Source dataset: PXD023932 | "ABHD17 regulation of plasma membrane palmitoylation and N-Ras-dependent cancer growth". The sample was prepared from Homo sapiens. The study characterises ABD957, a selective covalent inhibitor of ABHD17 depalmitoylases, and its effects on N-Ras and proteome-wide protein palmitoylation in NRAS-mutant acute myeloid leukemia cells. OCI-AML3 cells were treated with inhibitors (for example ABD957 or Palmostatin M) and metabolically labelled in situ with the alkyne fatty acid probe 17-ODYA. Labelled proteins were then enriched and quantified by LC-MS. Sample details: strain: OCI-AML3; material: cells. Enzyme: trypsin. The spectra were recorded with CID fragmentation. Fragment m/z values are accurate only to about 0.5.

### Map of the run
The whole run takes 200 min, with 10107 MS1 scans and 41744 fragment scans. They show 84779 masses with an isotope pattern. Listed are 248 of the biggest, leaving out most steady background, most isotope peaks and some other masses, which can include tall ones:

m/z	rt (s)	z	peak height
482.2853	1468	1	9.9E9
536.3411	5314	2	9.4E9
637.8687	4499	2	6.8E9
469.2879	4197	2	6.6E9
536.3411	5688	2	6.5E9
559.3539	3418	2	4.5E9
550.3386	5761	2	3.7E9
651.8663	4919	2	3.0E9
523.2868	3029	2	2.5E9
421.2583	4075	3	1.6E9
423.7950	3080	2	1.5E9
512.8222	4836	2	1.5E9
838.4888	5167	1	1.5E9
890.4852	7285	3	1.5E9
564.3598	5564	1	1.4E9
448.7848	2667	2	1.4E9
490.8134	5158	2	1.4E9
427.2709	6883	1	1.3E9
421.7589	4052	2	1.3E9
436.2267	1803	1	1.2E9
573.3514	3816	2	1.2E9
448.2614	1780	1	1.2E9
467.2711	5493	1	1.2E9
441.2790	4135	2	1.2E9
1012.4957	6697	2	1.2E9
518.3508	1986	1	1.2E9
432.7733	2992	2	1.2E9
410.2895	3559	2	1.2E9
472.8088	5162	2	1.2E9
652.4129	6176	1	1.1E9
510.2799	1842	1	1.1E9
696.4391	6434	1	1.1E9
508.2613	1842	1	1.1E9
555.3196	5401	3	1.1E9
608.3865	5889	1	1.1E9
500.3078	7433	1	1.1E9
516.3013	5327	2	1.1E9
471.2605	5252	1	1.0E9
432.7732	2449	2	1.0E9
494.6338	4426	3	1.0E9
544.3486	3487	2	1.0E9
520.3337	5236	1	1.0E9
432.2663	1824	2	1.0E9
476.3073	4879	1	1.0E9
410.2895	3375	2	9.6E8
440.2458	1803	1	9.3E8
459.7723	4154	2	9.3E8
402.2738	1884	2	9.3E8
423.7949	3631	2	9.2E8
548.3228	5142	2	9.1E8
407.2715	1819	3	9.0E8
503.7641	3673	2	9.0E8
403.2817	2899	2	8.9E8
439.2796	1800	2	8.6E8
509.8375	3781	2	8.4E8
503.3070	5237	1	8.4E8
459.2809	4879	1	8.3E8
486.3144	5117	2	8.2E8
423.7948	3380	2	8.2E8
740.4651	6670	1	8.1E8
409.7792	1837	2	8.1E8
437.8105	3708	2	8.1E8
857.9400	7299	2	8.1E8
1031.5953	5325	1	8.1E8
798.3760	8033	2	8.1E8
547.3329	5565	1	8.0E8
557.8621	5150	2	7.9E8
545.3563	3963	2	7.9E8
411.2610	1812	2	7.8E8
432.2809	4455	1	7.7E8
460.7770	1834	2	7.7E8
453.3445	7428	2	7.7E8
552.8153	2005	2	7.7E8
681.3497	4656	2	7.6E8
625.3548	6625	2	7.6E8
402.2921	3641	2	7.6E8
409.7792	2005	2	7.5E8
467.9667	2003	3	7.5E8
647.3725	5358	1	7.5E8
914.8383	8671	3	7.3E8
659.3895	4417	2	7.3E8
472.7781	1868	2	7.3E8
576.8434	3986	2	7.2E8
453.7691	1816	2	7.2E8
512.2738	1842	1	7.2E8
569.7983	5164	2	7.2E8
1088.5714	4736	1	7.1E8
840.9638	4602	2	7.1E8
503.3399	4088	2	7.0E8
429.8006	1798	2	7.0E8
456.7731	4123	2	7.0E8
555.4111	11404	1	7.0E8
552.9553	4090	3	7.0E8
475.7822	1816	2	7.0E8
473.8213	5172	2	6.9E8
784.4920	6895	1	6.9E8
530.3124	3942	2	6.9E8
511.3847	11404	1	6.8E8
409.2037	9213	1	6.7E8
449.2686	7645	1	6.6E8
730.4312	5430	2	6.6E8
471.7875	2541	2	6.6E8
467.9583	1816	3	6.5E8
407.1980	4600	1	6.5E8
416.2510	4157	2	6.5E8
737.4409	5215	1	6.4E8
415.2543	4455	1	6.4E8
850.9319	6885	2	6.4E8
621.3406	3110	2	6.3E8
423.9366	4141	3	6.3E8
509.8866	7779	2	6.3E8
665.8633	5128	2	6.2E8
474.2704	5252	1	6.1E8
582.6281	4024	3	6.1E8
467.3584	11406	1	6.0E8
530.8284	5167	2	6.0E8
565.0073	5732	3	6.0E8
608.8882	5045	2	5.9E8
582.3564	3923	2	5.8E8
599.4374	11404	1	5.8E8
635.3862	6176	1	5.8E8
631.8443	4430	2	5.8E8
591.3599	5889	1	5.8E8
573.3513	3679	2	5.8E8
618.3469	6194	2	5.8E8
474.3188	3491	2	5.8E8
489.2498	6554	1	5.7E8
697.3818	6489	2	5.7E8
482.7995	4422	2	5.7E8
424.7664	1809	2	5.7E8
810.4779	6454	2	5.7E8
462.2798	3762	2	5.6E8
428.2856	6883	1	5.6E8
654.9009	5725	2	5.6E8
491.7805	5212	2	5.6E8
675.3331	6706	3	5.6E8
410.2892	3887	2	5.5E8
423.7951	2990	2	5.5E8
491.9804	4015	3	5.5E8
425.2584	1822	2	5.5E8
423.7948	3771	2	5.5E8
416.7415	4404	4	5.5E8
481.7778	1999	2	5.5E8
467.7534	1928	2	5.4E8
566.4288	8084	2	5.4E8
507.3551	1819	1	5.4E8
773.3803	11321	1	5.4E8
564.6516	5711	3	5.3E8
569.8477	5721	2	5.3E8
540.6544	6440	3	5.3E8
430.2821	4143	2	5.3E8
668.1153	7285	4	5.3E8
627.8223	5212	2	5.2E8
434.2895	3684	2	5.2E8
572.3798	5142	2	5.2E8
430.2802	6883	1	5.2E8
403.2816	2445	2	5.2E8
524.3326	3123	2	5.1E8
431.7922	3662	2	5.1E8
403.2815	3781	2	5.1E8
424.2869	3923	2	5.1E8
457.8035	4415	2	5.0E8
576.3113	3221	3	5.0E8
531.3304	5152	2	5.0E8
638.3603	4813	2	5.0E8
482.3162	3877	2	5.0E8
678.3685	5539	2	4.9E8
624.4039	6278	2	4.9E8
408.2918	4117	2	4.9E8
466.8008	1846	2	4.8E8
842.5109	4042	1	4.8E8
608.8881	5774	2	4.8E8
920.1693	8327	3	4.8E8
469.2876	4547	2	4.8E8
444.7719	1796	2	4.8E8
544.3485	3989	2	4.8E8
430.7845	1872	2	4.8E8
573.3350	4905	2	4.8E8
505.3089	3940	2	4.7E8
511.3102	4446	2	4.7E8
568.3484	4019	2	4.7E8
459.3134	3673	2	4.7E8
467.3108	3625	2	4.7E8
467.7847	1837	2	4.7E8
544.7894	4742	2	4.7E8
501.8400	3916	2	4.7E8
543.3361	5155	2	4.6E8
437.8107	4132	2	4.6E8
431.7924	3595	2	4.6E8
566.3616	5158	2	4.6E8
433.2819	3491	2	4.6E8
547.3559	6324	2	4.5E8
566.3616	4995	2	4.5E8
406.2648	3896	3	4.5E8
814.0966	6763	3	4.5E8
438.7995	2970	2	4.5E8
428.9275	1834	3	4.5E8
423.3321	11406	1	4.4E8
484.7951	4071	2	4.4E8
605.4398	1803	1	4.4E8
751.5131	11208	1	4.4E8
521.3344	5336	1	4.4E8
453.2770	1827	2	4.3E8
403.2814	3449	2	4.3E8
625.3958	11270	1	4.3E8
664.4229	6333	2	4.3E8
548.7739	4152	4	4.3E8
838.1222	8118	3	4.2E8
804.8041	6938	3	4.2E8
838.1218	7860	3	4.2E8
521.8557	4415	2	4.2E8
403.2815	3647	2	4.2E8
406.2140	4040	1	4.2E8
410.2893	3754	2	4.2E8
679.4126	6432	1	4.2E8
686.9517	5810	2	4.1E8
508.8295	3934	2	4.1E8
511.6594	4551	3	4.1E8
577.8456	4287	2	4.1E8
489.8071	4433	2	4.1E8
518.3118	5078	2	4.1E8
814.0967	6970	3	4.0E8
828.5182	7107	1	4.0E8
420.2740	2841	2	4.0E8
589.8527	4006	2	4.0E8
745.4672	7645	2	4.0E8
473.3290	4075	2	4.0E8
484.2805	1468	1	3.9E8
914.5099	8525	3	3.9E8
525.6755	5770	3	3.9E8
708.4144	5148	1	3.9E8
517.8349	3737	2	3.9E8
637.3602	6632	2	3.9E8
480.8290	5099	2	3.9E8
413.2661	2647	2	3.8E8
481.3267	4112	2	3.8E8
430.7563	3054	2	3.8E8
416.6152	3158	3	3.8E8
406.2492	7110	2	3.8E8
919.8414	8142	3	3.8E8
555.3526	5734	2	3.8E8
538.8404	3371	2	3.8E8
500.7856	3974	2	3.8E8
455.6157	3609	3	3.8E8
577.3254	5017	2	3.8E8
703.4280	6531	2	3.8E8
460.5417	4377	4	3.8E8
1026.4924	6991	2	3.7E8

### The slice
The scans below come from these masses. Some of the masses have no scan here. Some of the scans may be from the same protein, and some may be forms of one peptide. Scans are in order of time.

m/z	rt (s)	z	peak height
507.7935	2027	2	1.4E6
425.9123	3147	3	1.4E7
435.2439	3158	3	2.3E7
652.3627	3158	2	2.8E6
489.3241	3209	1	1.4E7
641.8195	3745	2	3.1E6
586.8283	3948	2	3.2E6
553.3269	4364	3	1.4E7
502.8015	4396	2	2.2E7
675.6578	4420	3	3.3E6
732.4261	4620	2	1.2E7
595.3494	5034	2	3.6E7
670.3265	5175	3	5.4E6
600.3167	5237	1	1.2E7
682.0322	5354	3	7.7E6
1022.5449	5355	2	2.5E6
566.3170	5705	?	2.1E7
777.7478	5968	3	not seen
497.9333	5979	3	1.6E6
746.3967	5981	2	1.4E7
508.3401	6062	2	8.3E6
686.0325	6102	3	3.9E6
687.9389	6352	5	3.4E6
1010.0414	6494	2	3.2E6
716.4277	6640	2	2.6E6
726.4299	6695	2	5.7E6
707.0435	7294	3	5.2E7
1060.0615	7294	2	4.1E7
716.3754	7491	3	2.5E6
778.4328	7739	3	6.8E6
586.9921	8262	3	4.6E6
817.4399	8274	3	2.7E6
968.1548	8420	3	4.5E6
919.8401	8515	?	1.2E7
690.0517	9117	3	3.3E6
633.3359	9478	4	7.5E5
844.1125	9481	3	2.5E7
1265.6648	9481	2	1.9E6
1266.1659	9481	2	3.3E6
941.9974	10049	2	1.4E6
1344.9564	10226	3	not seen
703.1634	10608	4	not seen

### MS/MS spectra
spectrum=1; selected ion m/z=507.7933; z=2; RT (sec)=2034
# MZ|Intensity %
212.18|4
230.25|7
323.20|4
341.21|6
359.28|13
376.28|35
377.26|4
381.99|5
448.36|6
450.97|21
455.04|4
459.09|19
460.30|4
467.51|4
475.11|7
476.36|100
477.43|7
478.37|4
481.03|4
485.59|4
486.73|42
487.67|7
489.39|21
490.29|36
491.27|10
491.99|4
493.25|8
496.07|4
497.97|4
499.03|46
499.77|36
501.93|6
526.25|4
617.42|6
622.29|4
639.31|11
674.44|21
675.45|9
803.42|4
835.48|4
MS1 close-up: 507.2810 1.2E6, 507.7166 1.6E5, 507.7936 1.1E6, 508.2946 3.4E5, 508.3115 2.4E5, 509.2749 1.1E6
Annotated peaks: 376.28 is y1 +K[TMT6plex], 489.39 is y2 +I, 617.42 is y3 +Q, 674.44 is y4 +G, 803.42 is y5 +E, 450.97 is y6 2+ +P, 212.18 is b2 +NP, 341.21 is b3 +E, 526.25 is b5 +GQ, 639.31 is b6 +I, 359.28 is y1-NH3, 323.20 is b3-H2O, 622.29 is b6-NH3, 499.03 is precursor-H2O 2+, 499.77 is precursor-NH3 2+, 377.26 is y1 isotope, 675.45 is y4 isotope
Sequence: NPEGQIK[TMT6plex] 0.99

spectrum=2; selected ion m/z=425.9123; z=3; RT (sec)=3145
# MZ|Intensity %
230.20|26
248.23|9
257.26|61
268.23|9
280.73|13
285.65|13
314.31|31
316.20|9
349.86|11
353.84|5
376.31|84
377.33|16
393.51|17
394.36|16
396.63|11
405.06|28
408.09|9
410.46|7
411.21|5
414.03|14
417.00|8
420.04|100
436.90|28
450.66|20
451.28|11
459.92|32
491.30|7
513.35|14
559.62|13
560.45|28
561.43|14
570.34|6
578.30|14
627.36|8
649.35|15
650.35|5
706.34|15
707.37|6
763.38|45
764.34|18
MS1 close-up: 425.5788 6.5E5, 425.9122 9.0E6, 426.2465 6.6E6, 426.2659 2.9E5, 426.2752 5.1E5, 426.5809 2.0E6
Annotated peaks: 376.31 is y1 +K[TMT6plex], 513.35 is y2 +H, 257.26 is y2 2+, 570.34 is y3 +G, 285.65 is y3 2+, 627.36 is y4 +G, 314.31 is y4 2+, 349.86 is y5 2+ +A, 393.51 is y6 2+ +S, 491.30 is b2 +[TMT6plex]-NF, 578.30 is b3 +S, 649.35 is b4 +A, 706.34 is b5 +G, 353.84 is b5 2+, 763.38 is b6 +G, 450.66 is b7 2+ +H, 316.20 is a1 or b4-H2O 2+, 420.04 is precursor-H2O 3+, 377.33 is y1 isotope, 650.35 is b4 isotope, 707.37 is b5 isotope, 764.34 is b6 isotope
Sequence: [TMT6plex]-NFSAGGHK[TMT6plex] 0.99

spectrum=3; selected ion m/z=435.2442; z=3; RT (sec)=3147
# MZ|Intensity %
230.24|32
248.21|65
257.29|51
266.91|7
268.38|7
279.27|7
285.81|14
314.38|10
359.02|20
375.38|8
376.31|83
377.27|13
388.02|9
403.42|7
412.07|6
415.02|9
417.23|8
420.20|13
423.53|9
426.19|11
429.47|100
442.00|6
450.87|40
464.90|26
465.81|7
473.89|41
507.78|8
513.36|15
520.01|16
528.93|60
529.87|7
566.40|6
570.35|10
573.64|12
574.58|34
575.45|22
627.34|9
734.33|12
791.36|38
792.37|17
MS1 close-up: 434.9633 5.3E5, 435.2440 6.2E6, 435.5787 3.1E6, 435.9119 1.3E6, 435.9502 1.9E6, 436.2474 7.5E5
Compared with scan 2, the neutral mass is about 28.00 Da heavier. The peaks in common include that scan's y1, y2, y2 2+, y3, y3 2+, y4 and y4 2+. Moved by the same mass, divided by the ion's charge: scan 2's b5 to 734.33, b6 to 791.36, b7 2+ to 464.90.
Annotated peaks: 376.31 is y1 +K[TMT6plex], 513.36 is y2 +H, 257.29 is y2 2+, 570.35 is y3 +G, 285.81 is y3 2+, 627.34 is y4 +G, 314.38 is y4 2+, 734.33 is b5, 791.36 is b6 +G, 464.90 is b7 2+ +H, 429.47 is precursor-H2O 3+, 377.27 is y1 isotope, 792.37 is b6 isotope
Sequence: [TMT6plex]-NFS[Formyl]AGGHK[TMT6plex] 0.85 or none of these 0.15

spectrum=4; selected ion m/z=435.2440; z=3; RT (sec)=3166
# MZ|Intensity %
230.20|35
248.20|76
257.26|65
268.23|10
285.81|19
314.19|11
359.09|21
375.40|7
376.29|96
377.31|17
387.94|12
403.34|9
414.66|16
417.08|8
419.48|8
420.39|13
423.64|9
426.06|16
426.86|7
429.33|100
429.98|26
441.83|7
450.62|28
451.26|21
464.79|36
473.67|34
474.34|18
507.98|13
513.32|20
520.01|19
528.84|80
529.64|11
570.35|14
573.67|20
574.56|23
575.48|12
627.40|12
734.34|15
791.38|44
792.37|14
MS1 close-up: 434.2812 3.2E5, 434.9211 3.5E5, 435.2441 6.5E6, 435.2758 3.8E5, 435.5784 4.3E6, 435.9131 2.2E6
Same precursor as scan 3 and at about the same time. The peaks in common include scan 3's b7 2+, y1, y2, y2 2+, y3, y3 2+, y4 and y4 2+.
Annotated peaks: 376.29 is y1 +K[TMT6plex], 513.32 is y2 +H, 257.26 is y2 2+, 570.35 is y3 +G, 285.81 is y3 2+, 627.40 is y4 +G, 314.19 is y4 2+, 734.34 is b5, 791.38 is b6 +G, 464.79 is b7 2+ +H, 429.33 is precursor-H2O 3+, 377.31 is y1 isotope, 792.37 is b6 isotope
Sequence: [TMT6plex]-NFS[Formyl]AGGHK[TMT6plex] 0.85 or none of these 0.15

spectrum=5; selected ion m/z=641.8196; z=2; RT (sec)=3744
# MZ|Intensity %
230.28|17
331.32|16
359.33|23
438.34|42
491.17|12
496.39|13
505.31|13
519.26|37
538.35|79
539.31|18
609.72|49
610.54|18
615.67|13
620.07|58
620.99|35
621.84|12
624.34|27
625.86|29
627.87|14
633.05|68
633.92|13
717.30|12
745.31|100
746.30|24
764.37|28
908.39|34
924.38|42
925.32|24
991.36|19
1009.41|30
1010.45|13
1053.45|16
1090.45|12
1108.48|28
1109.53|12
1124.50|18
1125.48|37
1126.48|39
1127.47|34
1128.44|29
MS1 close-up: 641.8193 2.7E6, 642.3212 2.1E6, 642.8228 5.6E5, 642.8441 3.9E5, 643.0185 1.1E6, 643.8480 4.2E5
Annotated peaks: 538.35 is y4, 764.37 is y6 +PE, 924.38 is y7 +C[Carbamidomethyl], 359.33 is b1 +[TMT6plex]-E, 519.26 is b2 +C[Carbamidomethyl], 745.31 is b4 +PE, 908.39 is b5 +Y, 1009.41 is b6 +T, 1108.48 is b7 +V, 991.36 is b6-H2O, 1090.45 is b7-H2O, 331.32 is a1, 491.17 is a2, 717.30 is a4, 633.05 is precursor-H2O 2+, 539.31 is y4 isotope, 746.30 is b4 isotope, 925.32 is y7 isotope, 1010.45 is b6 isotope, 1109.53 is b7 isotope
Sequence: [TMT6plex]-EC[Carbamidomethyl]PEYTVR 0.99

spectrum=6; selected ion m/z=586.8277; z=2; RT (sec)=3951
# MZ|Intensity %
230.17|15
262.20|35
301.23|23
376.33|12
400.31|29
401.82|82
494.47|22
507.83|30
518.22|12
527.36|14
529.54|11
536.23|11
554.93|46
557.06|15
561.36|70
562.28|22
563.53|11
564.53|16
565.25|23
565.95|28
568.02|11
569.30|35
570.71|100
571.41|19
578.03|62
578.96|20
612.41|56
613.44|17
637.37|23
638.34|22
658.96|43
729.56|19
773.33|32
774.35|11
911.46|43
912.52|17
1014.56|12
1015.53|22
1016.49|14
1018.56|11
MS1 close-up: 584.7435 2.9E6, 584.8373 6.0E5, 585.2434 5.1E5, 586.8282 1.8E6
Annotated peaks: 262.20 is y2 +SR, 561.36 is y5 +AVE, 773.33 is y7 +PD, 301.23 is b1 +[TMT6plex]-A, 400.31 is b2 +V, 612.41 is b4 +PD, 911.46 is b7 +AVE, 578.03 is precursor-H2O 2+, 562.28 is y5 isotope, 613.44 is b4 isotope, 774.35 is y7 isotope, 912.52 is b7 isotope
Sequence: [TMT6plex]-AVPDAVESR 0.90

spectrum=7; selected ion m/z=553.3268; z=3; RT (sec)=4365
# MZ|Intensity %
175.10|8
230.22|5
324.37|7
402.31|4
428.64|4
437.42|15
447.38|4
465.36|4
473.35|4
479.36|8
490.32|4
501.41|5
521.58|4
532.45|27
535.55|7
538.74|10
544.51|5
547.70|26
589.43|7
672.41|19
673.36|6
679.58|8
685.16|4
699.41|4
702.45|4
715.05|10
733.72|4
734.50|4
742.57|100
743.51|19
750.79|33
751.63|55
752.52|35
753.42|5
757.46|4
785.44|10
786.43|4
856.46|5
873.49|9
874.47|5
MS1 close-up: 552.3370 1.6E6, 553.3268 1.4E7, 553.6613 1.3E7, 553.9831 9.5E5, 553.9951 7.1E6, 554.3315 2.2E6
Annotated peaks: 175.10 is y1 +R, 324.37 is y3 2+ +K[TMT6plex]D, 873.49 is y5 +PE, 437.42 is y5 2+, 679.58 is y10 2+, 402.31 is b2 +[TMT6plex]-AT, 501.41 is b3 +V, 672.41 is b5 +NG, 785.44 is b6 +L, 685.16 is b9 2+ +PEK[TMT6plex], 742.57 is b10 2+ +D, 856.46 is y5-NH3, 473.35 is a3, 547.70 is precursor-H2O 3+, 673.36 is b5 isotope, 786.43 is b6 isotope, 874.47 is y5 isotope
Sequence: [TMT6plex]-ATVNGLPEK[TMT6plex]DR 0.99

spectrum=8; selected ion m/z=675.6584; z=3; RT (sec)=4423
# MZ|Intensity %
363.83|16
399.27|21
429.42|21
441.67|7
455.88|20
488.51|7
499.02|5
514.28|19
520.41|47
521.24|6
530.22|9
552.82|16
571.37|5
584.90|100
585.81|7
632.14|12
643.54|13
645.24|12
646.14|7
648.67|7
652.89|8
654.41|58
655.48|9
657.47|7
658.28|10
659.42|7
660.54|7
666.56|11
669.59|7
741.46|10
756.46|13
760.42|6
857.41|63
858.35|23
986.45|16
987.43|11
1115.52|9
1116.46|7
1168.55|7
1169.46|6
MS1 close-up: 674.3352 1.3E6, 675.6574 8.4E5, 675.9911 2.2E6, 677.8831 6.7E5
Annotated peaks: 530.22 is y4, 645.24 is y5 +D, 760.42 is y6 +D, 857.41 is y7 +P, 429.42 is y7 2+, 986.45 is y8 +E, 1115.52 is y9 +E, 756.46 is y13 2+, 514.28 is b2 +[TMT6plex]-M[Oxidation]H, 363.83 is b4 2+ +PD, 399.27 is b5 2+ +A, 455.88 is b6 2+ +L, 520.41 is b7 2+ +E, 1168.55 is b8 +E, 584.90 is b8 2+, 632.14 is b14 3+, 858.35 is y7 isotope, 987.43 is y8 isotope, 1116.46 is y9 isotope, 1169.46 is b8 isotope
Sequence: [TMT6plex]-M[Oxidation]HPDALEEPDDQNRI 0.98

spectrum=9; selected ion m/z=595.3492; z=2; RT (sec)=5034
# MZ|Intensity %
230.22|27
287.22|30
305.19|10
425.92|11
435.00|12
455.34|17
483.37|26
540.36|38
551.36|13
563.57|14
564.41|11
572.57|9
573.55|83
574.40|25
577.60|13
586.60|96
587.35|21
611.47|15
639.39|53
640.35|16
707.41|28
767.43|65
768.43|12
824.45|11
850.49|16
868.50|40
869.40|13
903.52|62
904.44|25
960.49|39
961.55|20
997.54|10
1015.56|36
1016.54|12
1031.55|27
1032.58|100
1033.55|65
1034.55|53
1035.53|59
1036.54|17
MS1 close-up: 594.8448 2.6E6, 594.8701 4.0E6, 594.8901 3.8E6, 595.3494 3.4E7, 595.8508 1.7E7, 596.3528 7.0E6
Annotated peaks: 551.36 is y4, 707.41 is y6 +GV, 903.52 is y8 +PV, 287.22 is b1 +[TMT6plex]-G, 483.37 is b3 +PV, 540.36 is b4 +G, 639.39 is b5 +V, 767.43 is b6 +Q, 868.50 is b7 +T, 1015.56 is b8 +F, 305.19 is y2-NH3, 850.49 is b7-H2O, 997.54 is b8-H2O, 455.34 is a3, 586.60 is precursor-H2O 2+, 640.35 is b5 isotope, 768.43 is b6 isotope, 869.40 is b7 isotope, 904.44 is y8 isotope, 1016.54 is b8 isotope
Sequence: [TMT6plex]-GPVGVQTFR 0.99

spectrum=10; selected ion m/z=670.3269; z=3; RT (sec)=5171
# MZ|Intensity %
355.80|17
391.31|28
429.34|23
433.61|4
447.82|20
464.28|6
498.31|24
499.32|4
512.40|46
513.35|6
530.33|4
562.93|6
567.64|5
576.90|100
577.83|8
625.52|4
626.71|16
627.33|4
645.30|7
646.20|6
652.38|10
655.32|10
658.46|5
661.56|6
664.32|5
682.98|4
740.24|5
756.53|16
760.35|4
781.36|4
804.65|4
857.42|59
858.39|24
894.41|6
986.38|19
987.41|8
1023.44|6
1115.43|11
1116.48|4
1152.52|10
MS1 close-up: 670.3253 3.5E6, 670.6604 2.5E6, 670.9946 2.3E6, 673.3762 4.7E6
Compared with scan 8, this peptide measures about 15.99 Da lighter. Recurring here: scan 8's y4, y5, y6, y7, y7 2+, y8, y9 and y13 2+. Shifted by that mass, divided by the ion's charge: that scan's b2 to 498.31, b4 2+ to 355.80, b5 2+ to 391.31, b6 2+ to 447.82, b7 2+ to 512.40.
Annotated peaks: 530.33 is y4, 645.30 is y5 +D, 760.35 is y6 +D, 857.42 is y7 +P, 429.34 is y7 2+, 986.38 is y8 +E, 1115.43 is y9 +E, 756.53 is y13 2+, 498.31 is b2 +[TMT6plex]-MH, 355.80 is b4 2+ +PD, 781.36 is b5 +A, 391.31 is b5 2+, 894.41 is b6 +L, 447.82 is b6 2+, 1023.44 is b7 +E, 512.40 is b7 2+, 1152.52 is b8 +E, 576.90 is b8 2+, 625.52 is b9 2+ +P, 682.98 is b10 2+ +D, 740.24 is b11 2+ +D, 626.71 is b14 3+ +QNR, 627.33 is y5-H2O, 664.32 is precursor-H2O 3+, 499.32 is b2 isotope, 858.39 is y7 isotope, 987.41 is y8 isotope, 1116.48 is y9 isotope
Sequence: [TMT6plex]-MHPDALEEPDDQNRI 0.99

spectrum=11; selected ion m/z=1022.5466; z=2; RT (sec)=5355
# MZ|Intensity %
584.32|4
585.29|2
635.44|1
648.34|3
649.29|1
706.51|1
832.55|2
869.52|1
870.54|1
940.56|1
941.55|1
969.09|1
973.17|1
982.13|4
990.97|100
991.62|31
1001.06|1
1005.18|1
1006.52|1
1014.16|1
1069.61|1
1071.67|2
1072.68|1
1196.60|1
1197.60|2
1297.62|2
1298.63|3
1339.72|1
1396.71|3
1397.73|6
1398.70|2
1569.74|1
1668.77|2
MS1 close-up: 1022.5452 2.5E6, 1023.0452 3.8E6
Annotated peaks: 635.44 is y4, 869.52 is y6 +YA, 940.56 is y7 +A, 1396.71 is y12, 648.34 is b4, 649.29 is b4 isotope, 941.55 is y7 isotope
Sequence: [TMT6plex]-M[Oxidation]VGDVTGAQAYASTAK[TMT6plex] 0.90

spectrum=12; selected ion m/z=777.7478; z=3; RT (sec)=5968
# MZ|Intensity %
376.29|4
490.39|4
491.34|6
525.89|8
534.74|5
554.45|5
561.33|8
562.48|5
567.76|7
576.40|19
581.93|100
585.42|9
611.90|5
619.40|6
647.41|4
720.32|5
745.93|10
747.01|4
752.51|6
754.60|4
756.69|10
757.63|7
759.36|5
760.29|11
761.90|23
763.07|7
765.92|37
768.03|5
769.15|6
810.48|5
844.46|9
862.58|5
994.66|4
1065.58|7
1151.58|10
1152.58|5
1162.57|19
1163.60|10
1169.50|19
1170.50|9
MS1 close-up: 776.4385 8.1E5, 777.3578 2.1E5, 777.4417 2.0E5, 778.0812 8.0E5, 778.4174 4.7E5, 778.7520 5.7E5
Annotated peaks: 376.29 is y1 +K[TMT6plex], 647.41 is y4 +GS[Formyl]V, 810.48 is y5 +Y, 1065.58 is y8 +PSA, 1162.57 is y9 +P, 581.93 is y9 2+, 844.46 is b6, 491.34 is b7 2+ +H, 534.74 is b8 2+ +S, 1169.50 is b9 +T, 585.42 is b9 2+, 525.89 is b8-H2O 2+, 1151.58 is b9-H2O, 576.40 is b9-H2O 2+, 752.51 is b13-H2O 2+, 862.58 is b15-H2O 2+, 1152.58 is b9-H2O isotope, 1163.60 is y9 isotope, 1170.50 is b9 isotope
Sequence: [TMT6plex]-LSLEGDHSTPPSAYGS[Formyl]VK[TMT6plex] 0.60 or [TMT6plex]-LSLEGDHSTPPS[Formyl]AYGSVK[TMT6plex] 0.20 or none of these 0.20
Positional isomers that this scan does not fully resolve.

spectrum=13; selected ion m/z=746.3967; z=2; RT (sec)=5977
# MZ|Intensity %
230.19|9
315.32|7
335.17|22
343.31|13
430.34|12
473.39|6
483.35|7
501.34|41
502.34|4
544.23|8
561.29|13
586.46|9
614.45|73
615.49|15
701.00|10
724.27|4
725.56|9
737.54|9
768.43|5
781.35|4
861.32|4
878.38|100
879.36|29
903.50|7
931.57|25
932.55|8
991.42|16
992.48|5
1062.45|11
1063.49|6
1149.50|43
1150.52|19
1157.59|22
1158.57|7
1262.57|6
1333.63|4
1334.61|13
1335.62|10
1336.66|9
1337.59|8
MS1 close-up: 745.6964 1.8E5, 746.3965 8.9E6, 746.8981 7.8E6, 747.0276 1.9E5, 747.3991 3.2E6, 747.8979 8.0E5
Annotated peaks: 335.17 is y2 +C[Carbamidomethyl]R, 561.29 is y4 +PE, 724.27 is y5 +Y, 781.35 is y6 +G, 878.38 is y7 +P, 991.42 is y8 +L, 1062.45 is y9 +A, 1149.50 is y10 +S, 343.31 is b1 +[TMT6plex]-I, 430.34 is b2 +S, 501.34 is b3 +A, 614.45 is b4 +L, 768.43 is b6 +PG, 931.57 is b7 +Y, 1157.59 is b9 +PE, 544.23 is y4-NH3, 861.32 is y7-NH3, 483.35 is b3-H2O, 315.32 is a1, 473.39 is a3, 586.46 is a4, 903.50 is a7, 737.54 is precursor-H2O 2+, 502.34 is b3 isotope, 615.49 is b4 isotope, 879.36 is y7 isotope, 932.55 is b7 isotope, 992.48 is y8 isotope, 1063.49 is y9 isotope, 1150.52 is y10 isotope, 1158.57 is b9 isotope
Sequence: [TMT6plex]-ISALPGYPEC[Carbamidomethyl]R 0.99

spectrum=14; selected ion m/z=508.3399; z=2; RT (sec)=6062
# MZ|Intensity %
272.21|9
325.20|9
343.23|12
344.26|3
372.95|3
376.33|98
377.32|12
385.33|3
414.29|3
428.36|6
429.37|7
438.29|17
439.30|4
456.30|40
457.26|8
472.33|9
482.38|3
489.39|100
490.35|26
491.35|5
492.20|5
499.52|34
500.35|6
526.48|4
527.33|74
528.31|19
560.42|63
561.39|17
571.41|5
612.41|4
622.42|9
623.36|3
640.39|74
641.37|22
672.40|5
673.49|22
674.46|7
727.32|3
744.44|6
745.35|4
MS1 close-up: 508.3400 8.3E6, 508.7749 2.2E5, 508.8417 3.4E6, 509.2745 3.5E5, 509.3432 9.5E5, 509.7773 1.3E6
Annotated peaks: 376.33 is y1 +K[TMT6plex], 489.39 is y2 +I, 560.42 is y3 +A, 673.49 is y4 +L, 372.95 is y5 2+ +A, 429.37 is y6 2+ +L, 272.21 is b3 +SAL, 343.23 is b4 +A, 456.30 is b5 +L, 527.33 is b6 +A, 640.39 is b7 +I, 472.33 is y2-NH3, 325.20 is b4-H2O, 438.29 is b5-H2O, 622.42 is b7-H2O, 612.41 is a7, 499.52 is precursor-H2O 2+, 377.32 is y1 isotope, 439.30 is b5-H2O isotope, 457.26 is b5 isotope, 490.35 is y2 isotope, 528.31 is b6 isotope, 561.39 is y3 isotope, 623.36 is b7-H2O isotope, 641.37 is b7 isotope, 674.46 is y4 isotope
Sequence: SALALAIK[TMT6plex] 0.99

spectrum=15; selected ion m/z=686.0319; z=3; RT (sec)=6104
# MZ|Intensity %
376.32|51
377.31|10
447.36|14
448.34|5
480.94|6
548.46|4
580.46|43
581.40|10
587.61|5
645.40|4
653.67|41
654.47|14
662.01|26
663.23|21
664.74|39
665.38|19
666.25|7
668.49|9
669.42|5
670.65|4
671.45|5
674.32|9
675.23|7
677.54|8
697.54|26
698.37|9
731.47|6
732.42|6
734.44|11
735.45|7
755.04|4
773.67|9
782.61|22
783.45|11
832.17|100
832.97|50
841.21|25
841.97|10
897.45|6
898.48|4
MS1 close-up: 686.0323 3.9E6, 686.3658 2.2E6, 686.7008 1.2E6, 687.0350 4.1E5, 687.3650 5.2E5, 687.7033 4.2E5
Annotated peaks: 376.32 is y1 +K[TMT6plex], 447.36 is y2 +A, 548.46 is y3 +T, 734.44 is y5 +AS[Formyl], 897.45 is y6 +Y, 731.47 is b5, 480.94 is b8 2+ +TGA, 580.46 is b10 2+ +QA, 662.01 is b11 2+ +Y, 697.54 is b12 2+ +A, 755.04 is b13 2+ +S[Formyl], 841.21 is b15 2+ +TA, 645.40 is y4-H2O, 832.17 is b15-H2O 2+, 377.31 is y1 isotope, 448.34 is y2 isotope, 898.48 is y6 isotope
Sequence: [TMT6plex]-MVGDVTGAQAYAS[Formyl]TAK[TMT6plex] 0.80 or [TMT6plex]-MVGDVTGAQAYAST[Formyl]AK[TMT6plex] 0.10
Positional isomers that this scan does not fully resolve.

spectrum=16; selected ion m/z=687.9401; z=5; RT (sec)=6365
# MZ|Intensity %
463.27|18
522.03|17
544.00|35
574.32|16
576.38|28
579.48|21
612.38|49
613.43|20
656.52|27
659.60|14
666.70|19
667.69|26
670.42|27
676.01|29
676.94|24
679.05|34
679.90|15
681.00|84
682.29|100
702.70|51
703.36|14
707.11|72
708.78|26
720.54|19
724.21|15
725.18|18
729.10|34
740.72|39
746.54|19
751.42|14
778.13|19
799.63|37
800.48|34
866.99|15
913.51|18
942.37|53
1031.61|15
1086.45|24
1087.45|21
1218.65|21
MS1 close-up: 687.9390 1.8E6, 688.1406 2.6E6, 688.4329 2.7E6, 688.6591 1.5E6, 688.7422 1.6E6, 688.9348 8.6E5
Annotated peaks: 522.03 is y4, 751.42 is y6 +TQ, 1086.45 is y9 +PTH, 544.00 is y9 2+, 866.99 is y22 3+, 942.37 is y24 3+ +PE, 612.38 is b4, 463.27 is b7 2+ +PES, 708.78 is b17 3+, 746.54 is b18 3+ +L, 799.63 is y14 2+ or y20 3+, 613.43 is b4 isotope
Sequence: [TMT6plex]-GTHSPESDSIQWFHNGNLIPTHTQPSYR 0.90

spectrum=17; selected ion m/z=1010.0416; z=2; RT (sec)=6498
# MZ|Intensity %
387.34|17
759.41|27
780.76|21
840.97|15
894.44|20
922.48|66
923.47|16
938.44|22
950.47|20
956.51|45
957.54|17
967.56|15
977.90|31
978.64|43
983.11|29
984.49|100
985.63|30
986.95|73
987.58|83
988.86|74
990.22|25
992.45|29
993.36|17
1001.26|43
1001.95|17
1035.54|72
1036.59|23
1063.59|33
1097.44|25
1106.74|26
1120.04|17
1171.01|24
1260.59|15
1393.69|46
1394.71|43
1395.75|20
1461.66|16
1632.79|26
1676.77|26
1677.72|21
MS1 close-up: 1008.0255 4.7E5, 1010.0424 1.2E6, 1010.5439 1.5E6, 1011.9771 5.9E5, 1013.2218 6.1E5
Annotated peaks: 387.34 is y3 +VLR, 984.49 is y8, 1097.44 is y9 +I, 1260.59 is y10 +Y, 1461.66 is y12 +SN, 1676.77 is y14 +SQ, 759.41 is b5, 922.48 is b6 +Y, 1035.54 is b7 +I, 1632.79 is b12, 967.56 is y8-NH3, 894.44 is a6, 1001.26 is precursor-H2O 2+, 923.47 is b6 isotope, 985.63 is y8 isotope, 1036.59 is b7 isotope, 1677.72 is y14 isotope
Sequence: [TMT6plex]-ISQSNYIPT[Formyl]QQDVLR 0.35 or none of these 0.65

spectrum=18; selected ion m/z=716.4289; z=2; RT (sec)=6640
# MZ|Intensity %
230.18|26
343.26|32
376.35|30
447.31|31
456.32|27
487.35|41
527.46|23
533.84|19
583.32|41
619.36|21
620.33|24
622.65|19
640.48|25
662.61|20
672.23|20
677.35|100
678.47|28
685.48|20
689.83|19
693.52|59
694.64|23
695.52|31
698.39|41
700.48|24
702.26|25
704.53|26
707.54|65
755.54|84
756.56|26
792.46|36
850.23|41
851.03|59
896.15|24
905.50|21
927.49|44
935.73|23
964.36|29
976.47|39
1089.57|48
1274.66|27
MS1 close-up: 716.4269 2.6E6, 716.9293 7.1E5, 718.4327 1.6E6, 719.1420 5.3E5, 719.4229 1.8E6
Annotated peaks: 376.35 is y1 +K[TMT6plex], 620.33 is y3 +DT[Formyl], 677.35 is y4 +G, 792.46 is y5 +D, 905.50 is y6 +L, 976.47 is y7 +A, 1089.57 is y8 +I, 343.26 is b1 +[TMT6plex]-I, 456.32 is b2 +I, 527.46 is b3 +A, 640.48 is b4 +L, 755.54 is b5 +D, 927.49 is b7 +GD, 707.54 is precursor-H2O 2+, 678.47 is y4 isotope, 756.56 is b5 isotope
Sequence: [TMT6plex]-IIALDGDT[Formyl]K[TMT6plex] 0.90

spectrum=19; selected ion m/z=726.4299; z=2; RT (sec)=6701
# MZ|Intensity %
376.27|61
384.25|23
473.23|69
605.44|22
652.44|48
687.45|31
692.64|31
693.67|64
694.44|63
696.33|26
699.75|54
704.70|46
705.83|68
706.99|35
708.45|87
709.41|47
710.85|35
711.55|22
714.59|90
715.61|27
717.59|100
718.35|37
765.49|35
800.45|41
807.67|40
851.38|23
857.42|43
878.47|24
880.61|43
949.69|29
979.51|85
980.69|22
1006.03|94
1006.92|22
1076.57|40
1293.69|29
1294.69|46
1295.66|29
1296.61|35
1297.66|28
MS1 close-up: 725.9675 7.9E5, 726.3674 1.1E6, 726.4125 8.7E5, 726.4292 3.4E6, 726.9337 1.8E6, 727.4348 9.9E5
Annotated peaks: 376.27 is y1 +K[TMT6plex], 652.44 is y3 +FE, 765.49 is y4 +L, 878.47 is y5 +I, 979.51 is y6 +T, 473.23 is b3 +[TMT6plex]-GAD, 687.45 is b5 +TI, 800.45 is b6 +L, 1076.57 is b8 +FE, 717.59 is precursor-H2O 2+, 980.69 is y6 isotope
Sequence: [TMT6plex]-GADTILFEK[TMT6plex] 0.99

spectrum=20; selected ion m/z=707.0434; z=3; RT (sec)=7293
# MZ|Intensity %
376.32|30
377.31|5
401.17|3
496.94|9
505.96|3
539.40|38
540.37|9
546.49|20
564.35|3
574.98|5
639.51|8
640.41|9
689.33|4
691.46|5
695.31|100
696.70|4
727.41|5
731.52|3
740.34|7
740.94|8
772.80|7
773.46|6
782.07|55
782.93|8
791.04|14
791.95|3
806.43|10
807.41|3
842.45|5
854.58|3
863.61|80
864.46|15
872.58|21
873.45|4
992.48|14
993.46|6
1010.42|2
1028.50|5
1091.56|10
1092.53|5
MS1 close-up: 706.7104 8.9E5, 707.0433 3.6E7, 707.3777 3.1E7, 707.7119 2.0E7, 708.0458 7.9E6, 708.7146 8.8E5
Annotated peaks: 376.32 is y1 +K[TMT6plex], 539.40 is y2 +Y, 640.41 is y3 +T, 727.41 is y4 +S, 842.45 is y5 +D, 1028.50 is y7 +GE, 564.35 is y8 2+ +V, 806.43 is b5, 992.48 is b6 +W, 496.94 is b6 2+, 1091.56 is b7 +V, 546.49 is b7 2+, 574.98 is b8 2+ +G, 639.51 is b9 2+ +E, 740.34 is b11 2+ +DS, 791.04 is b12 2+ +T, 872.58 is b13 2+ +Y, 773.46 is y11-H2O 2+, 731.52 is b11-H2O 2+, 863.61 is b13-H2O 2+, 782.07 is b12-H2O 2+ or y11 2+, 377.31 is y1 isotope, 540.37 is y2 isotope, 807.41 is b5 isotope, 993.46 is b6 isotope, 1092.53 is b7 isotope
Sequence: [TMT6plex]-VLNSYWVGEDSTYK[TMT6plex] 0.99

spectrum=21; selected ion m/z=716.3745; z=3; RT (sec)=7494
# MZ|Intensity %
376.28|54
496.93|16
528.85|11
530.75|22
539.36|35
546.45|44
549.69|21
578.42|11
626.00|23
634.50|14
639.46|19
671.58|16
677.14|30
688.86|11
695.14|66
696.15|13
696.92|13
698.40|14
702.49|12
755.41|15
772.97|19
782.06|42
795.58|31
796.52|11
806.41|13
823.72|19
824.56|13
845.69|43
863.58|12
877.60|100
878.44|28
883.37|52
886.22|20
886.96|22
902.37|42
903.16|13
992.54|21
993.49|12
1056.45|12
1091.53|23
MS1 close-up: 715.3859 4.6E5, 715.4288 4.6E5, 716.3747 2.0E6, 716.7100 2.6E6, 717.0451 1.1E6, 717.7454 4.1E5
Compared with scan 20, this peptide measures about 27.99 Da heavier. Recurring here: scan 20's b5, b6, b6 2+, b7, b7 2+, b9 2+, y1 and y2. Moved by the same mass, divided by the ion's charge: that scan's y4 to 755.41, y7 to 1056.45, y8 2+ to 578.42.
Annotated peaks: 376.28 is y1 +K[TMT6plex], 539.36 is y2 +Y, 755.41 is y4 +S[Formyl]T, 1056.45 is y7 +GED, 528.85 is y7 2+, 578.42 is y8 2+ +V, 671.58 is y9 2+ +W, 806.41 is b5, 992.54 is b6 +W, 496.93 is b6 2+, 1091.53 is b7 +V, 546.45 is b7 2+, 639.46 is b9 2+ +GE, 877.60 is b13-H2O 2+, 993.49 is b6 isotope
Sequence: [TMT6plex]-VLNSYWVGEDS[Formyl]TYK[TMT6plex] 0.55 or [TMT6plex]-VLNSYWVGEDST[Formyl]YK[TMT6plex] 0.35
Positional isomers that this scan does not fully resolve.

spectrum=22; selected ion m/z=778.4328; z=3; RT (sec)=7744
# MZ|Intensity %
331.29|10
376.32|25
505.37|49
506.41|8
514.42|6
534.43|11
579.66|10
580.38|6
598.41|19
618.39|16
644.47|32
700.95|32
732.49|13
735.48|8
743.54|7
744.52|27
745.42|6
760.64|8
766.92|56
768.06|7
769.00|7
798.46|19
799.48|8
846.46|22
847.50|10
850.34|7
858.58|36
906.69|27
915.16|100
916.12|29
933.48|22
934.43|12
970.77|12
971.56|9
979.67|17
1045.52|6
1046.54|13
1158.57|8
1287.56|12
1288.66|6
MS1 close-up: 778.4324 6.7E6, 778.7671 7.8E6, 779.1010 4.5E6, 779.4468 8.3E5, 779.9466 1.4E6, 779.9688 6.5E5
Annotated peaks: 376.32 is y1 +K[TMT6plex], 505.37 is y2 +E, 618.39 is y3 +L, 732.49 is y4 +N, 846.46 is y5 +N, 933.48 is y6 +S, 1046.54 is y7 +L, 331.29 is b1 +[TMT6plex]-T, 598.41 is b4 +PAV, 798.46 is b6 +SI, 1045.52 is b8 +SC[Carbamidomethyl], 1158.57 is b9 +L, 1287.56 is b10 +E, 644.47 is b10 2+, 700.95 is b11 2+ +L, 744.52 is b12 2+ +S, 858.58 is b14 2+ +NN, 915.16 is b15 2+ +L, 979.67 is b16 2+ +E, 514.42 is b8-H2O 2+, 735.48 is b12-H2O 2+, 970.77 is b16-H2O 2+, 506.41 is y2 isotope, 799.48 is b6 isotope, 847.50 is y5 isotope, 934.43 is y6 isotope
Sequence: [TMT6plex]-TPAVSISC[Carbamidomethyl]LELSNNLEK[TMT6plex] 0.99

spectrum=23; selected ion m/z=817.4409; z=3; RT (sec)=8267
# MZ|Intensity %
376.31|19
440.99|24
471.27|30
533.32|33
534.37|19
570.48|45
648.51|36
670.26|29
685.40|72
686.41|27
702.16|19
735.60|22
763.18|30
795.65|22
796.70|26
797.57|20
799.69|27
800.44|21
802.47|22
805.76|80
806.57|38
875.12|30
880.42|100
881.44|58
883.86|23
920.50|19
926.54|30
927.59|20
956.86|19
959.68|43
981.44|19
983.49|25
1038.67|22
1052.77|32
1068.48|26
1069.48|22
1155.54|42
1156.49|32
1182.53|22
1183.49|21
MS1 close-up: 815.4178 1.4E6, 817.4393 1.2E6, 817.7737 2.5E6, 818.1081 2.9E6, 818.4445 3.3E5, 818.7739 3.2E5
Annotated peaks: 533.32 is y4, 670.26 is y5 +H, 880.42 is y7 +PL, 440.99 is y7 2+, 981.44 is y8 +T, 1068.48 is y9 +S, 1182.53 is y10 +N, 648.51 is y11 2+ +L, 763.18 is y14 2+ +GGD, 883.86 is y16 2+ +QL, 471.27 is b3 +[TMT6plex]-GAI, 570.48 is b4 +V, 685.40 is b5 +D, 926.54 is b7 +QL, 983.49 is b8 +G, 1155.54 is b10 +GD, 735.60 is b13 2+ +LNS, 959.68 is b17 2+, 1052.77 is b18 2+ +W, 686.41 is b5 isotope, 881.44 is y7 isotope, 927.59 is b7 isotope, 1069.48 is y9 isotope, 1156.49 is b10 isotope
Sequence: [TMT6plex]-GAIVDQLGGDLNSTPLHWATR 0.99

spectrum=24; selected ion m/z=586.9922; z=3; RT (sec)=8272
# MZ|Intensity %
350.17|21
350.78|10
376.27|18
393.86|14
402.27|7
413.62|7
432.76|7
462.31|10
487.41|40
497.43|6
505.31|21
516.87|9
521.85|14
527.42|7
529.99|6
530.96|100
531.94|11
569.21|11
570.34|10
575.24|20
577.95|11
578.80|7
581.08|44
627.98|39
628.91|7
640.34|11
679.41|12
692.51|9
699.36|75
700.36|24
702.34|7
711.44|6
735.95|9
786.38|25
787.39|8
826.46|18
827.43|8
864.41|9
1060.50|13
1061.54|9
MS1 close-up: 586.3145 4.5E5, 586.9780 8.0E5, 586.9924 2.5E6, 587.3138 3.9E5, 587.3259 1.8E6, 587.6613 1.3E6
Annotated peaks: 402.27 is y3 +INR, 699.36 is y6 +PAE, 350.17 is y6 2+, 786.38 is y7 +S, 393.86 is y7 2+, 527.42 is b3 +[TMT6plex]-LPS, 640.34 is b4 +L, 711.44 is b5 +A, 826.46 is b6 +D, 487.41 is b7 2+ +F, 1060.50 is b8 +S, 530.96 is b8 2+, 679.41 is b11 2+ +PAE, 735.95 is b12 2+ +I, 521.85 is b8-H2O 2+, 581.08 is precursor-H2O 3+, 700.36 is y6 isotope, 787.39 is y7 isotope, 827.43 is b6 isotope, 1061.54 is b8 isotope
Sequence: [TMT6plex]-LPSLADFSPAEINR 0.99

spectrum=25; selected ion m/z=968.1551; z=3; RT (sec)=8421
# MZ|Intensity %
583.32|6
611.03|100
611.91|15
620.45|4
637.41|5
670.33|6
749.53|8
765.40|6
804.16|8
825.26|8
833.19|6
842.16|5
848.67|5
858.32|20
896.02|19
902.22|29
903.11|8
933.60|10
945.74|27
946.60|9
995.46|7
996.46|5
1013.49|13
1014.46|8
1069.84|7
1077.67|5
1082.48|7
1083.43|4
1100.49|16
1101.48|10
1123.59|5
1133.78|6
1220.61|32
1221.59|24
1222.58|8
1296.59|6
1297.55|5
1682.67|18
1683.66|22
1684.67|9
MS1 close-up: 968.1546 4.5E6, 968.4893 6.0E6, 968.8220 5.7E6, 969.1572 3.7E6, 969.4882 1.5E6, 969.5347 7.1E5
Annotated peaks: 620.45 is y3 +MLK[TMT6plex], 1123.59 is y7, 1220.61 is y8 +P, 611.03 is y8 2+, 804.16 is y12 2+, 902.22 is y14 2+ +PV, 945.74 is y15 2+ +S, 1069.84 is y17 2+ +TF, 1133.78 is y18 2+ +Q, 637.41 is b5, 765.40 is b6 +Q, 1013.49 is b8 +TF, 1100.49 is b9 +S, 1296.59 is b11 +PV, 1682.67 is b15, 842.16 is b15 2+, 1077.67 is b19 2+, 995.46 is b8-H2O, 1082.48 is b9-H2O, 749.53 is b13 2+ or y4, 1014.46 is b8 isotope, 1101.48 is b9 isotope, 1221.59 is y8 isotope, 1297.55 is b11 isotope, 1683.66 is b15 isotope
Sequence: [Acetyl]-MNHIVQTFSPVNSGQPPNYEMLK[TMT6plex] 0.90

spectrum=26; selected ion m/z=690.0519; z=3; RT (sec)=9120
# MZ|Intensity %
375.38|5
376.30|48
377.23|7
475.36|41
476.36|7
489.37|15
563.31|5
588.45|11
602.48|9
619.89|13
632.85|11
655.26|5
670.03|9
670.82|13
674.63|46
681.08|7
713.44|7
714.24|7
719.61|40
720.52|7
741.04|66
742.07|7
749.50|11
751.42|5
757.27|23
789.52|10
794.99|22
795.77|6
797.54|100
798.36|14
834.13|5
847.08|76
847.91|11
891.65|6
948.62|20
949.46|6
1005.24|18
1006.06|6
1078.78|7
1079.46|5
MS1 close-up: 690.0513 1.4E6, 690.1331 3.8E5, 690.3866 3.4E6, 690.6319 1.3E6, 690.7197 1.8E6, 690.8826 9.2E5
Annotated peaks: 376.30 is y1 +K[TMT6plex], 475.36 is y2 +V, 588.45 is y3 +L, 563.31 is b7 2+, 619.89 is b8 2+ +L, 741.04 is b10 2+ +EL, 797.54 is b11 2+ +L, 847.08 is b12 2+ +V, 602.48 is y8-H2O 2+, 377.23 is y1 isotope, 476.36 is y2 isotope
Sequence: [TMT6plex]-WSEQSDYLELLVK[TMT6plex] 0.90

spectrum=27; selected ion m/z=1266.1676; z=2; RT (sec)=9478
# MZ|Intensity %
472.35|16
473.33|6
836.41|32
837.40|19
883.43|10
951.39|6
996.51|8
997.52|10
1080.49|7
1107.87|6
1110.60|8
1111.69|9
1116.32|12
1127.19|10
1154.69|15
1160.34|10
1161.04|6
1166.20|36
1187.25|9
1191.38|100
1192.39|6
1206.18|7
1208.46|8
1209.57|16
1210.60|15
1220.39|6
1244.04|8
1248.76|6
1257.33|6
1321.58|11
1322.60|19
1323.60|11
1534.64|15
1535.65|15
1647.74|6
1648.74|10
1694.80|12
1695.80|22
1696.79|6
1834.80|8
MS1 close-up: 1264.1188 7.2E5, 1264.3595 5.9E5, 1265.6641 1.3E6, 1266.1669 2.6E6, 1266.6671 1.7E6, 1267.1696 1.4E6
Annotated peaks: 836.41 is y7, 951.39 is y8 +D, 1080.49 is y9 +E, 1208.46 is y10 +Q, 1321.58 is y11 +L, 1534.64 is y13 +NV, 1647.74 is y14 +I, 472.35 is b2 +[TMT6plex]-LE, 883.43 is b5 +PQW, 996.51 is b6 +I, 1110.60 is b7 +N, 1209.57 is b8 +V, 1322.60 is b9 +L, 1694.80 is b12 +QED, 1191.38 is y10-NH3, 1257.33 is precursor-NH3 2+, 473.33 is b2 isotope, 837.40 is y7 isotope, 1192.39 is y10-NH3 isotope, 1210.60 is b8 isotope, 1323.60 is b9 isotope, 1535.65 is y13 isotope
Sequence: [TMT6plex]-LEPQWINVLQEDSVTLTC[Carbamidomethyl]R picked at isotope +1 0.99

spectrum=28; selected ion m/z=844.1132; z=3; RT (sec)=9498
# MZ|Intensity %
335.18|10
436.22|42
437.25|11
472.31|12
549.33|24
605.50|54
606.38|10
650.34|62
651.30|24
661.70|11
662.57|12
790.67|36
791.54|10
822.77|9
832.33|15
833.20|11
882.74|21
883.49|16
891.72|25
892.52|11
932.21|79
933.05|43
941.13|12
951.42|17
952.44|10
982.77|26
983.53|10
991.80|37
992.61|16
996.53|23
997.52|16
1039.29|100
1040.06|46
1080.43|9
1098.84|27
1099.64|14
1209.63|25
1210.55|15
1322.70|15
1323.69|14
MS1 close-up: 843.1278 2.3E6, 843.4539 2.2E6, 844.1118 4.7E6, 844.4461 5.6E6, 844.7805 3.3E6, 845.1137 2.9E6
Annotated peaks: 335.18 is y2 +C[Carbamidomethyl]R, 436.22 is y3 +T, 549.33 is y4 +L, 650.34 is y5 +T, 951.42 is y8 +DSV, 1080.43 is y9 +E, 472.31 is b2 +[TMT6plex]-LE, 883.49 is b5 +PQW, 996.53 is b6 +I, 1209.63 is b8 +NV, 1322.70 is b9 +L, 790.67 is b11 2+ +QE, 891.72 is b13 2+ +DS, 941.13 is b14 2+ +V, 991.80 is b15 2+ +T, 1098.84 is b17 2+ +LT, 932.21 is b14-H2O 2+, 982.77 is b15-H2O 2+, 1039.29 is b16-H2O 2+, 661.70 is y11 2+ or b9 2+, 437.25 is y3 isotope, 651.30 is y5 isotope, 952.44 is y8 isotope, 997.52 is b6 isotope, 1210.55 is b8 isotope, 1323.69 is b9 isotope
Sequence: [TMT6plex]-LEPQWINVLQEDSVTLTC[Carbamidomethyl]R 0.99

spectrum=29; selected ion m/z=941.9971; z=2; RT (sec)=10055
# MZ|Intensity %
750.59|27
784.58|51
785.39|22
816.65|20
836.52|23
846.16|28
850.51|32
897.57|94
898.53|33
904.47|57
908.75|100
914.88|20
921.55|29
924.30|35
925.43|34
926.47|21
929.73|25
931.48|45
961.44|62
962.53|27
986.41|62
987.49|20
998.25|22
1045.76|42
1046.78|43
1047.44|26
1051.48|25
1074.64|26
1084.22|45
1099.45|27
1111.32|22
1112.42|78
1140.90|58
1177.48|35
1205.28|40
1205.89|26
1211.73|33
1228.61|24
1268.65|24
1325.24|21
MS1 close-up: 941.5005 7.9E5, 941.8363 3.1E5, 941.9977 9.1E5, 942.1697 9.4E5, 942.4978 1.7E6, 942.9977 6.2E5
Annotated peaks: 986.41 is y9, 1099.45 is y10 +L, 784.58 is b5, 897.57 is b6 +L, 1268.65 is b10-NH3, 1228.61 is y11 or b9, 785.39 is b5 isotope, 898.53 is b6 isotope, 987.49 is y9 isotope
Sequence: [TMT6plex]-AQILELPYAGDVSMF 0.45 or none of these 0.55

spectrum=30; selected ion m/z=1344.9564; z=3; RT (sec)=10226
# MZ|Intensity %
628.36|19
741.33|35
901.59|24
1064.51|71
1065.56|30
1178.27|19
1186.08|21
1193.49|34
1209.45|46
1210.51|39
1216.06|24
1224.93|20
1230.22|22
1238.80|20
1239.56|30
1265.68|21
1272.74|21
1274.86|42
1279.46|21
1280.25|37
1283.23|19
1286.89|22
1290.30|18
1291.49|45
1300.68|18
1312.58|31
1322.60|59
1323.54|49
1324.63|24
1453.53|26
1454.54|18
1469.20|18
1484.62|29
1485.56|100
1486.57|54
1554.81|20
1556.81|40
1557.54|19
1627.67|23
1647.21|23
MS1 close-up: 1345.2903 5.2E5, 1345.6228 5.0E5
Annotated peaks: 1209.45 is y9, 1322.60 is y10 +I, 1485.56 is y11 +Y, 1627.67 is y13 +AA, 628.36 is b4, 741.33 is b5 +I, 901.59 is b6 +C[Carbamidomethyl], 1064.51 is b7 +Y, 1453.53 is b10 +PEY, 1554.81 is b11 +T, 1238.80 is b20 2+, 1274.86 is b21 2+ +A, 1230.22 is b20-H2O 2+, 1265.68 is b21-H2O 2+, 1290.30 is y22 2+ or b9, 1556.81 is b25 2+ or y12, 1065.56 is b7 isotope, 1210.51 is y9 isotope, 1323.54 is y10 isotope, 1454.54 is b10 isotope, 1486.57 is y11 isotope
Sequence: [TMT6plex]-SPLTIC[Carbamidomethyl]YPEYTGSNTYEEAAAYIQC[Carbamidomethyl]QFEDLNR 0.90

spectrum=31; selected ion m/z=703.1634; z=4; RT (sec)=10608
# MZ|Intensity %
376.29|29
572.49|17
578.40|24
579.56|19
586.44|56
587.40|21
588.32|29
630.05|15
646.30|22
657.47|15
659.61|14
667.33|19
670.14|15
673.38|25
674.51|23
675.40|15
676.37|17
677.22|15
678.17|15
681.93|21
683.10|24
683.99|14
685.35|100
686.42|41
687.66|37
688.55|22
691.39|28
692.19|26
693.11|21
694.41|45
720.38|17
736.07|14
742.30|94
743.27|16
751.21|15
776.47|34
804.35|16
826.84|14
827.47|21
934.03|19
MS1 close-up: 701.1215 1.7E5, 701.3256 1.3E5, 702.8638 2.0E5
Annotated peaks: 376.29 is y1 +K[TMT6plex], 586.44 is y3 +PL, 630.05 is y7 2+, 751.21 is y9 2+ +EI, 776.47 is b11 2+, 934.03 is b14 2+ +TDV, 587.40 is y3 isotope
Sequence: [TMT6plex]-LDDLFLESFEITDVK[TMT6plex]PLK[TMT6plex] 0.90

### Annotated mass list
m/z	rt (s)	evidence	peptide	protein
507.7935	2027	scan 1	NPEGQIK[TMT6plex]	ATP8B4
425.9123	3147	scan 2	[TMT6plex]-NFSAGGHK[TMT6plex]	VDAC3
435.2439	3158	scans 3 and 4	[TMT6plex]-NFS[Formyl]AGGHK[TMT6plex]	VDAC3
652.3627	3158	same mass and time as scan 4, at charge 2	[TMT6plex]-NFS[Formyl]AGGHK[TMT6plex]	VDAC3
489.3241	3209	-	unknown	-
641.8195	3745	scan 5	[TMT6plex]-EC[Carbamidomethyl]PEYTVR	PTPN7
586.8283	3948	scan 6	[TMT6plex]-AVPDAVESR	PECAM1
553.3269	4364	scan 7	[TMT6plex]-ATVNGLPEK[TMT6plex]DR	LAIR1
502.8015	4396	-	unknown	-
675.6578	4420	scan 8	[TMT6plex]-M[Oxidation]HPDALEEPDDQNRI	FCGR2B
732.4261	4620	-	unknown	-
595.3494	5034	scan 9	[TMT6plex]-GPVGVQTFR	LAIR1 (or a close relative)
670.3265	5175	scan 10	[TMT6plex]-MHPDALEEPDDQNRI	FCGR2B
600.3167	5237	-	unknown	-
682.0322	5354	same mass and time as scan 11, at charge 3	[TMT6plex]-M[Oxidation]VGDVTGAQAYASTAK[TMT6plex]	IFITM2 (or a close relative)
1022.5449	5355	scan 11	[TMT6plex]-M[Oxidation]VGDVTGAQAYASTAK[TMT6plex]	IFITM2 (or a close relative)
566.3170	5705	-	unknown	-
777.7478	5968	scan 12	[TMT6plex]-LSLEGDHSTPPSAYGS[Formyl]VK[TMT6plex] (uncertain)	ANXA2 (or a close relative), if the peptide is right
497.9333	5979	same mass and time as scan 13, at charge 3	[TMT6plex]-ISALPGYPEC[Carbamidomethyl]R	FCGR2B
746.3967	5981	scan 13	[TMT6plex]-ISALPGYPEC[Carbamidomethyl]R	FCGR2B
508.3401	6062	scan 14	SALALAIK[TMT6plex]	PSMA4
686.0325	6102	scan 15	[TMT6plex]-MVGDVTGAQAYAS[Formyl]TAK[TMT6plex] (site uncertain)	IFITM2 (or a close relative)
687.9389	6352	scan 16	[TMT6plex]-GTHSPESDSIQWFHNGNLIPTHTQPSYR	FCGR2B (or a close relative)
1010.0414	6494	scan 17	[TMT6plex]-ISQSNYIPT[Formyl]QQDVLR (only a guess)	GNAI3, if the peptide is right
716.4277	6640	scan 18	[TMT6plex]-IIALDGDT[Formyl]K[TMT6plex]	TKT
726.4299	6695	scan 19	[TMT6plex]-GADTILFEK[TMT6plex]	ATP8B4
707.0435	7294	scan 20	[TMT6plex]-VLNSYWVGEDSTYK[TMT6plex]	RPL15
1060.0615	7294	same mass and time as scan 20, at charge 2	[TMT6plex]-VLNSYWVGEDSTYK[TMT6plex]	RPL15
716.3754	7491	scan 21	[TMT6plex]-VLNSYWVGEDS[Formyl]TYK[TMT6plex] (site uncertain)	RPL15
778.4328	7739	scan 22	[TMT6plex]-TPAVSISC[Carbamidomethyl]LELSNNLEK[TMT6plex]	SLC30A1
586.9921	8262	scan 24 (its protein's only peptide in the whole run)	[TMT6plex]-LPSLADFSPAEINR	CHST13 (rests on one peptide)
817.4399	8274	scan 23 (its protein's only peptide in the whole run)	[TMT6plex]-GAIVDQLGGDLNSTPLHWATR	ZDHHC17 (rests on one peptide)
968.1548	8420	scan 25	[Acetyl]-MNHIVQTFSPVNSGQPPNYEMLK[TMT6plex]	IFITM2
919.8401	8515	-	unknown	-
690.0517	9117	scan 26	[TMT6plex]-WSEQSDYLELLVK[TMT6plex]	LAIR1
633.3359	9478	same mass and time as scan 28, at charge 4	[TMT6plex]-LEPQWINVLQEDSVTLTC[Carbamidomethyl]R	FCGR2B (or a close relative)
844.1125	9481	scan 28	[TMT6plex]-LEPQWINVLQEDSVTLTC[Carbamidomethyl]R	FCGR2B (or a close relative)
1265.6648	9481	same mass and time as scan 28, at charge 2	[TMT6plex]-LEPQWINVLQEDSVTLTC[Carbamidomethyl]R	FCGR2B (or a close relative)
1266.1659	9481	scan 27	[TMT6plex]-LEPQWINVLQEDSVTLTC[Carbamidomethyl]R picked at isotope +1	FCGR2B (or a close relative)
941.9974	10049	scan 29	[TMT6plex]-AQILELPYAGDVSMF (only a guess)	SERPINB2, if the peptide is right
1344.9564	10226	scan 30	[TMT6plex]-SPLTIC[Carbamidomethyl]YPEYTGSNTYEEAAAYIQC[Carbamidomethyl]QFEDLNR	GNAI3
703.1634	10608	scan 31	[TMT6plex]-LDDLFLESFEITDVK[TMT6plex]PLK[TMT6plex]	PNO1

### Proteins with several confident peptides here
- Scans 1 and 19: 2 peptides of Probable phospholipid-transporting ATPase IM (ATP8B4, Q8TF62). These scans cover residues 550-556 and 561-569 of its 1192 residues.
- Scans 7, 9 and 26: 3 peptides of Leukocyte-associated immunoglobulin-like receptor 1 (LAIR1, Q6GTX8). These scans cover residues 51-59, 109-121 and 224-234 of its 287 residues. 1 of the peptides could also come from a close relative.
- Scans 8, 10, 13, 16, 27 and 28: 4 peptides of Low affinity immunoglobulin gamma Fc region receptor II-b (FCGR2B, P31994). These scans cover residues 54-100, 252-262 and 296-310 of its 310 residues. 2 of the peptides could also come from a close relative.
- Scans 11, 15 and 25: 2 peptides of Interferon-induced transmembrane protein 2 (IFITM2, Q01629). These scans cover residues 1-23 and 88-103 of its 132 residues. 1 of the peptides could also come from a close relative.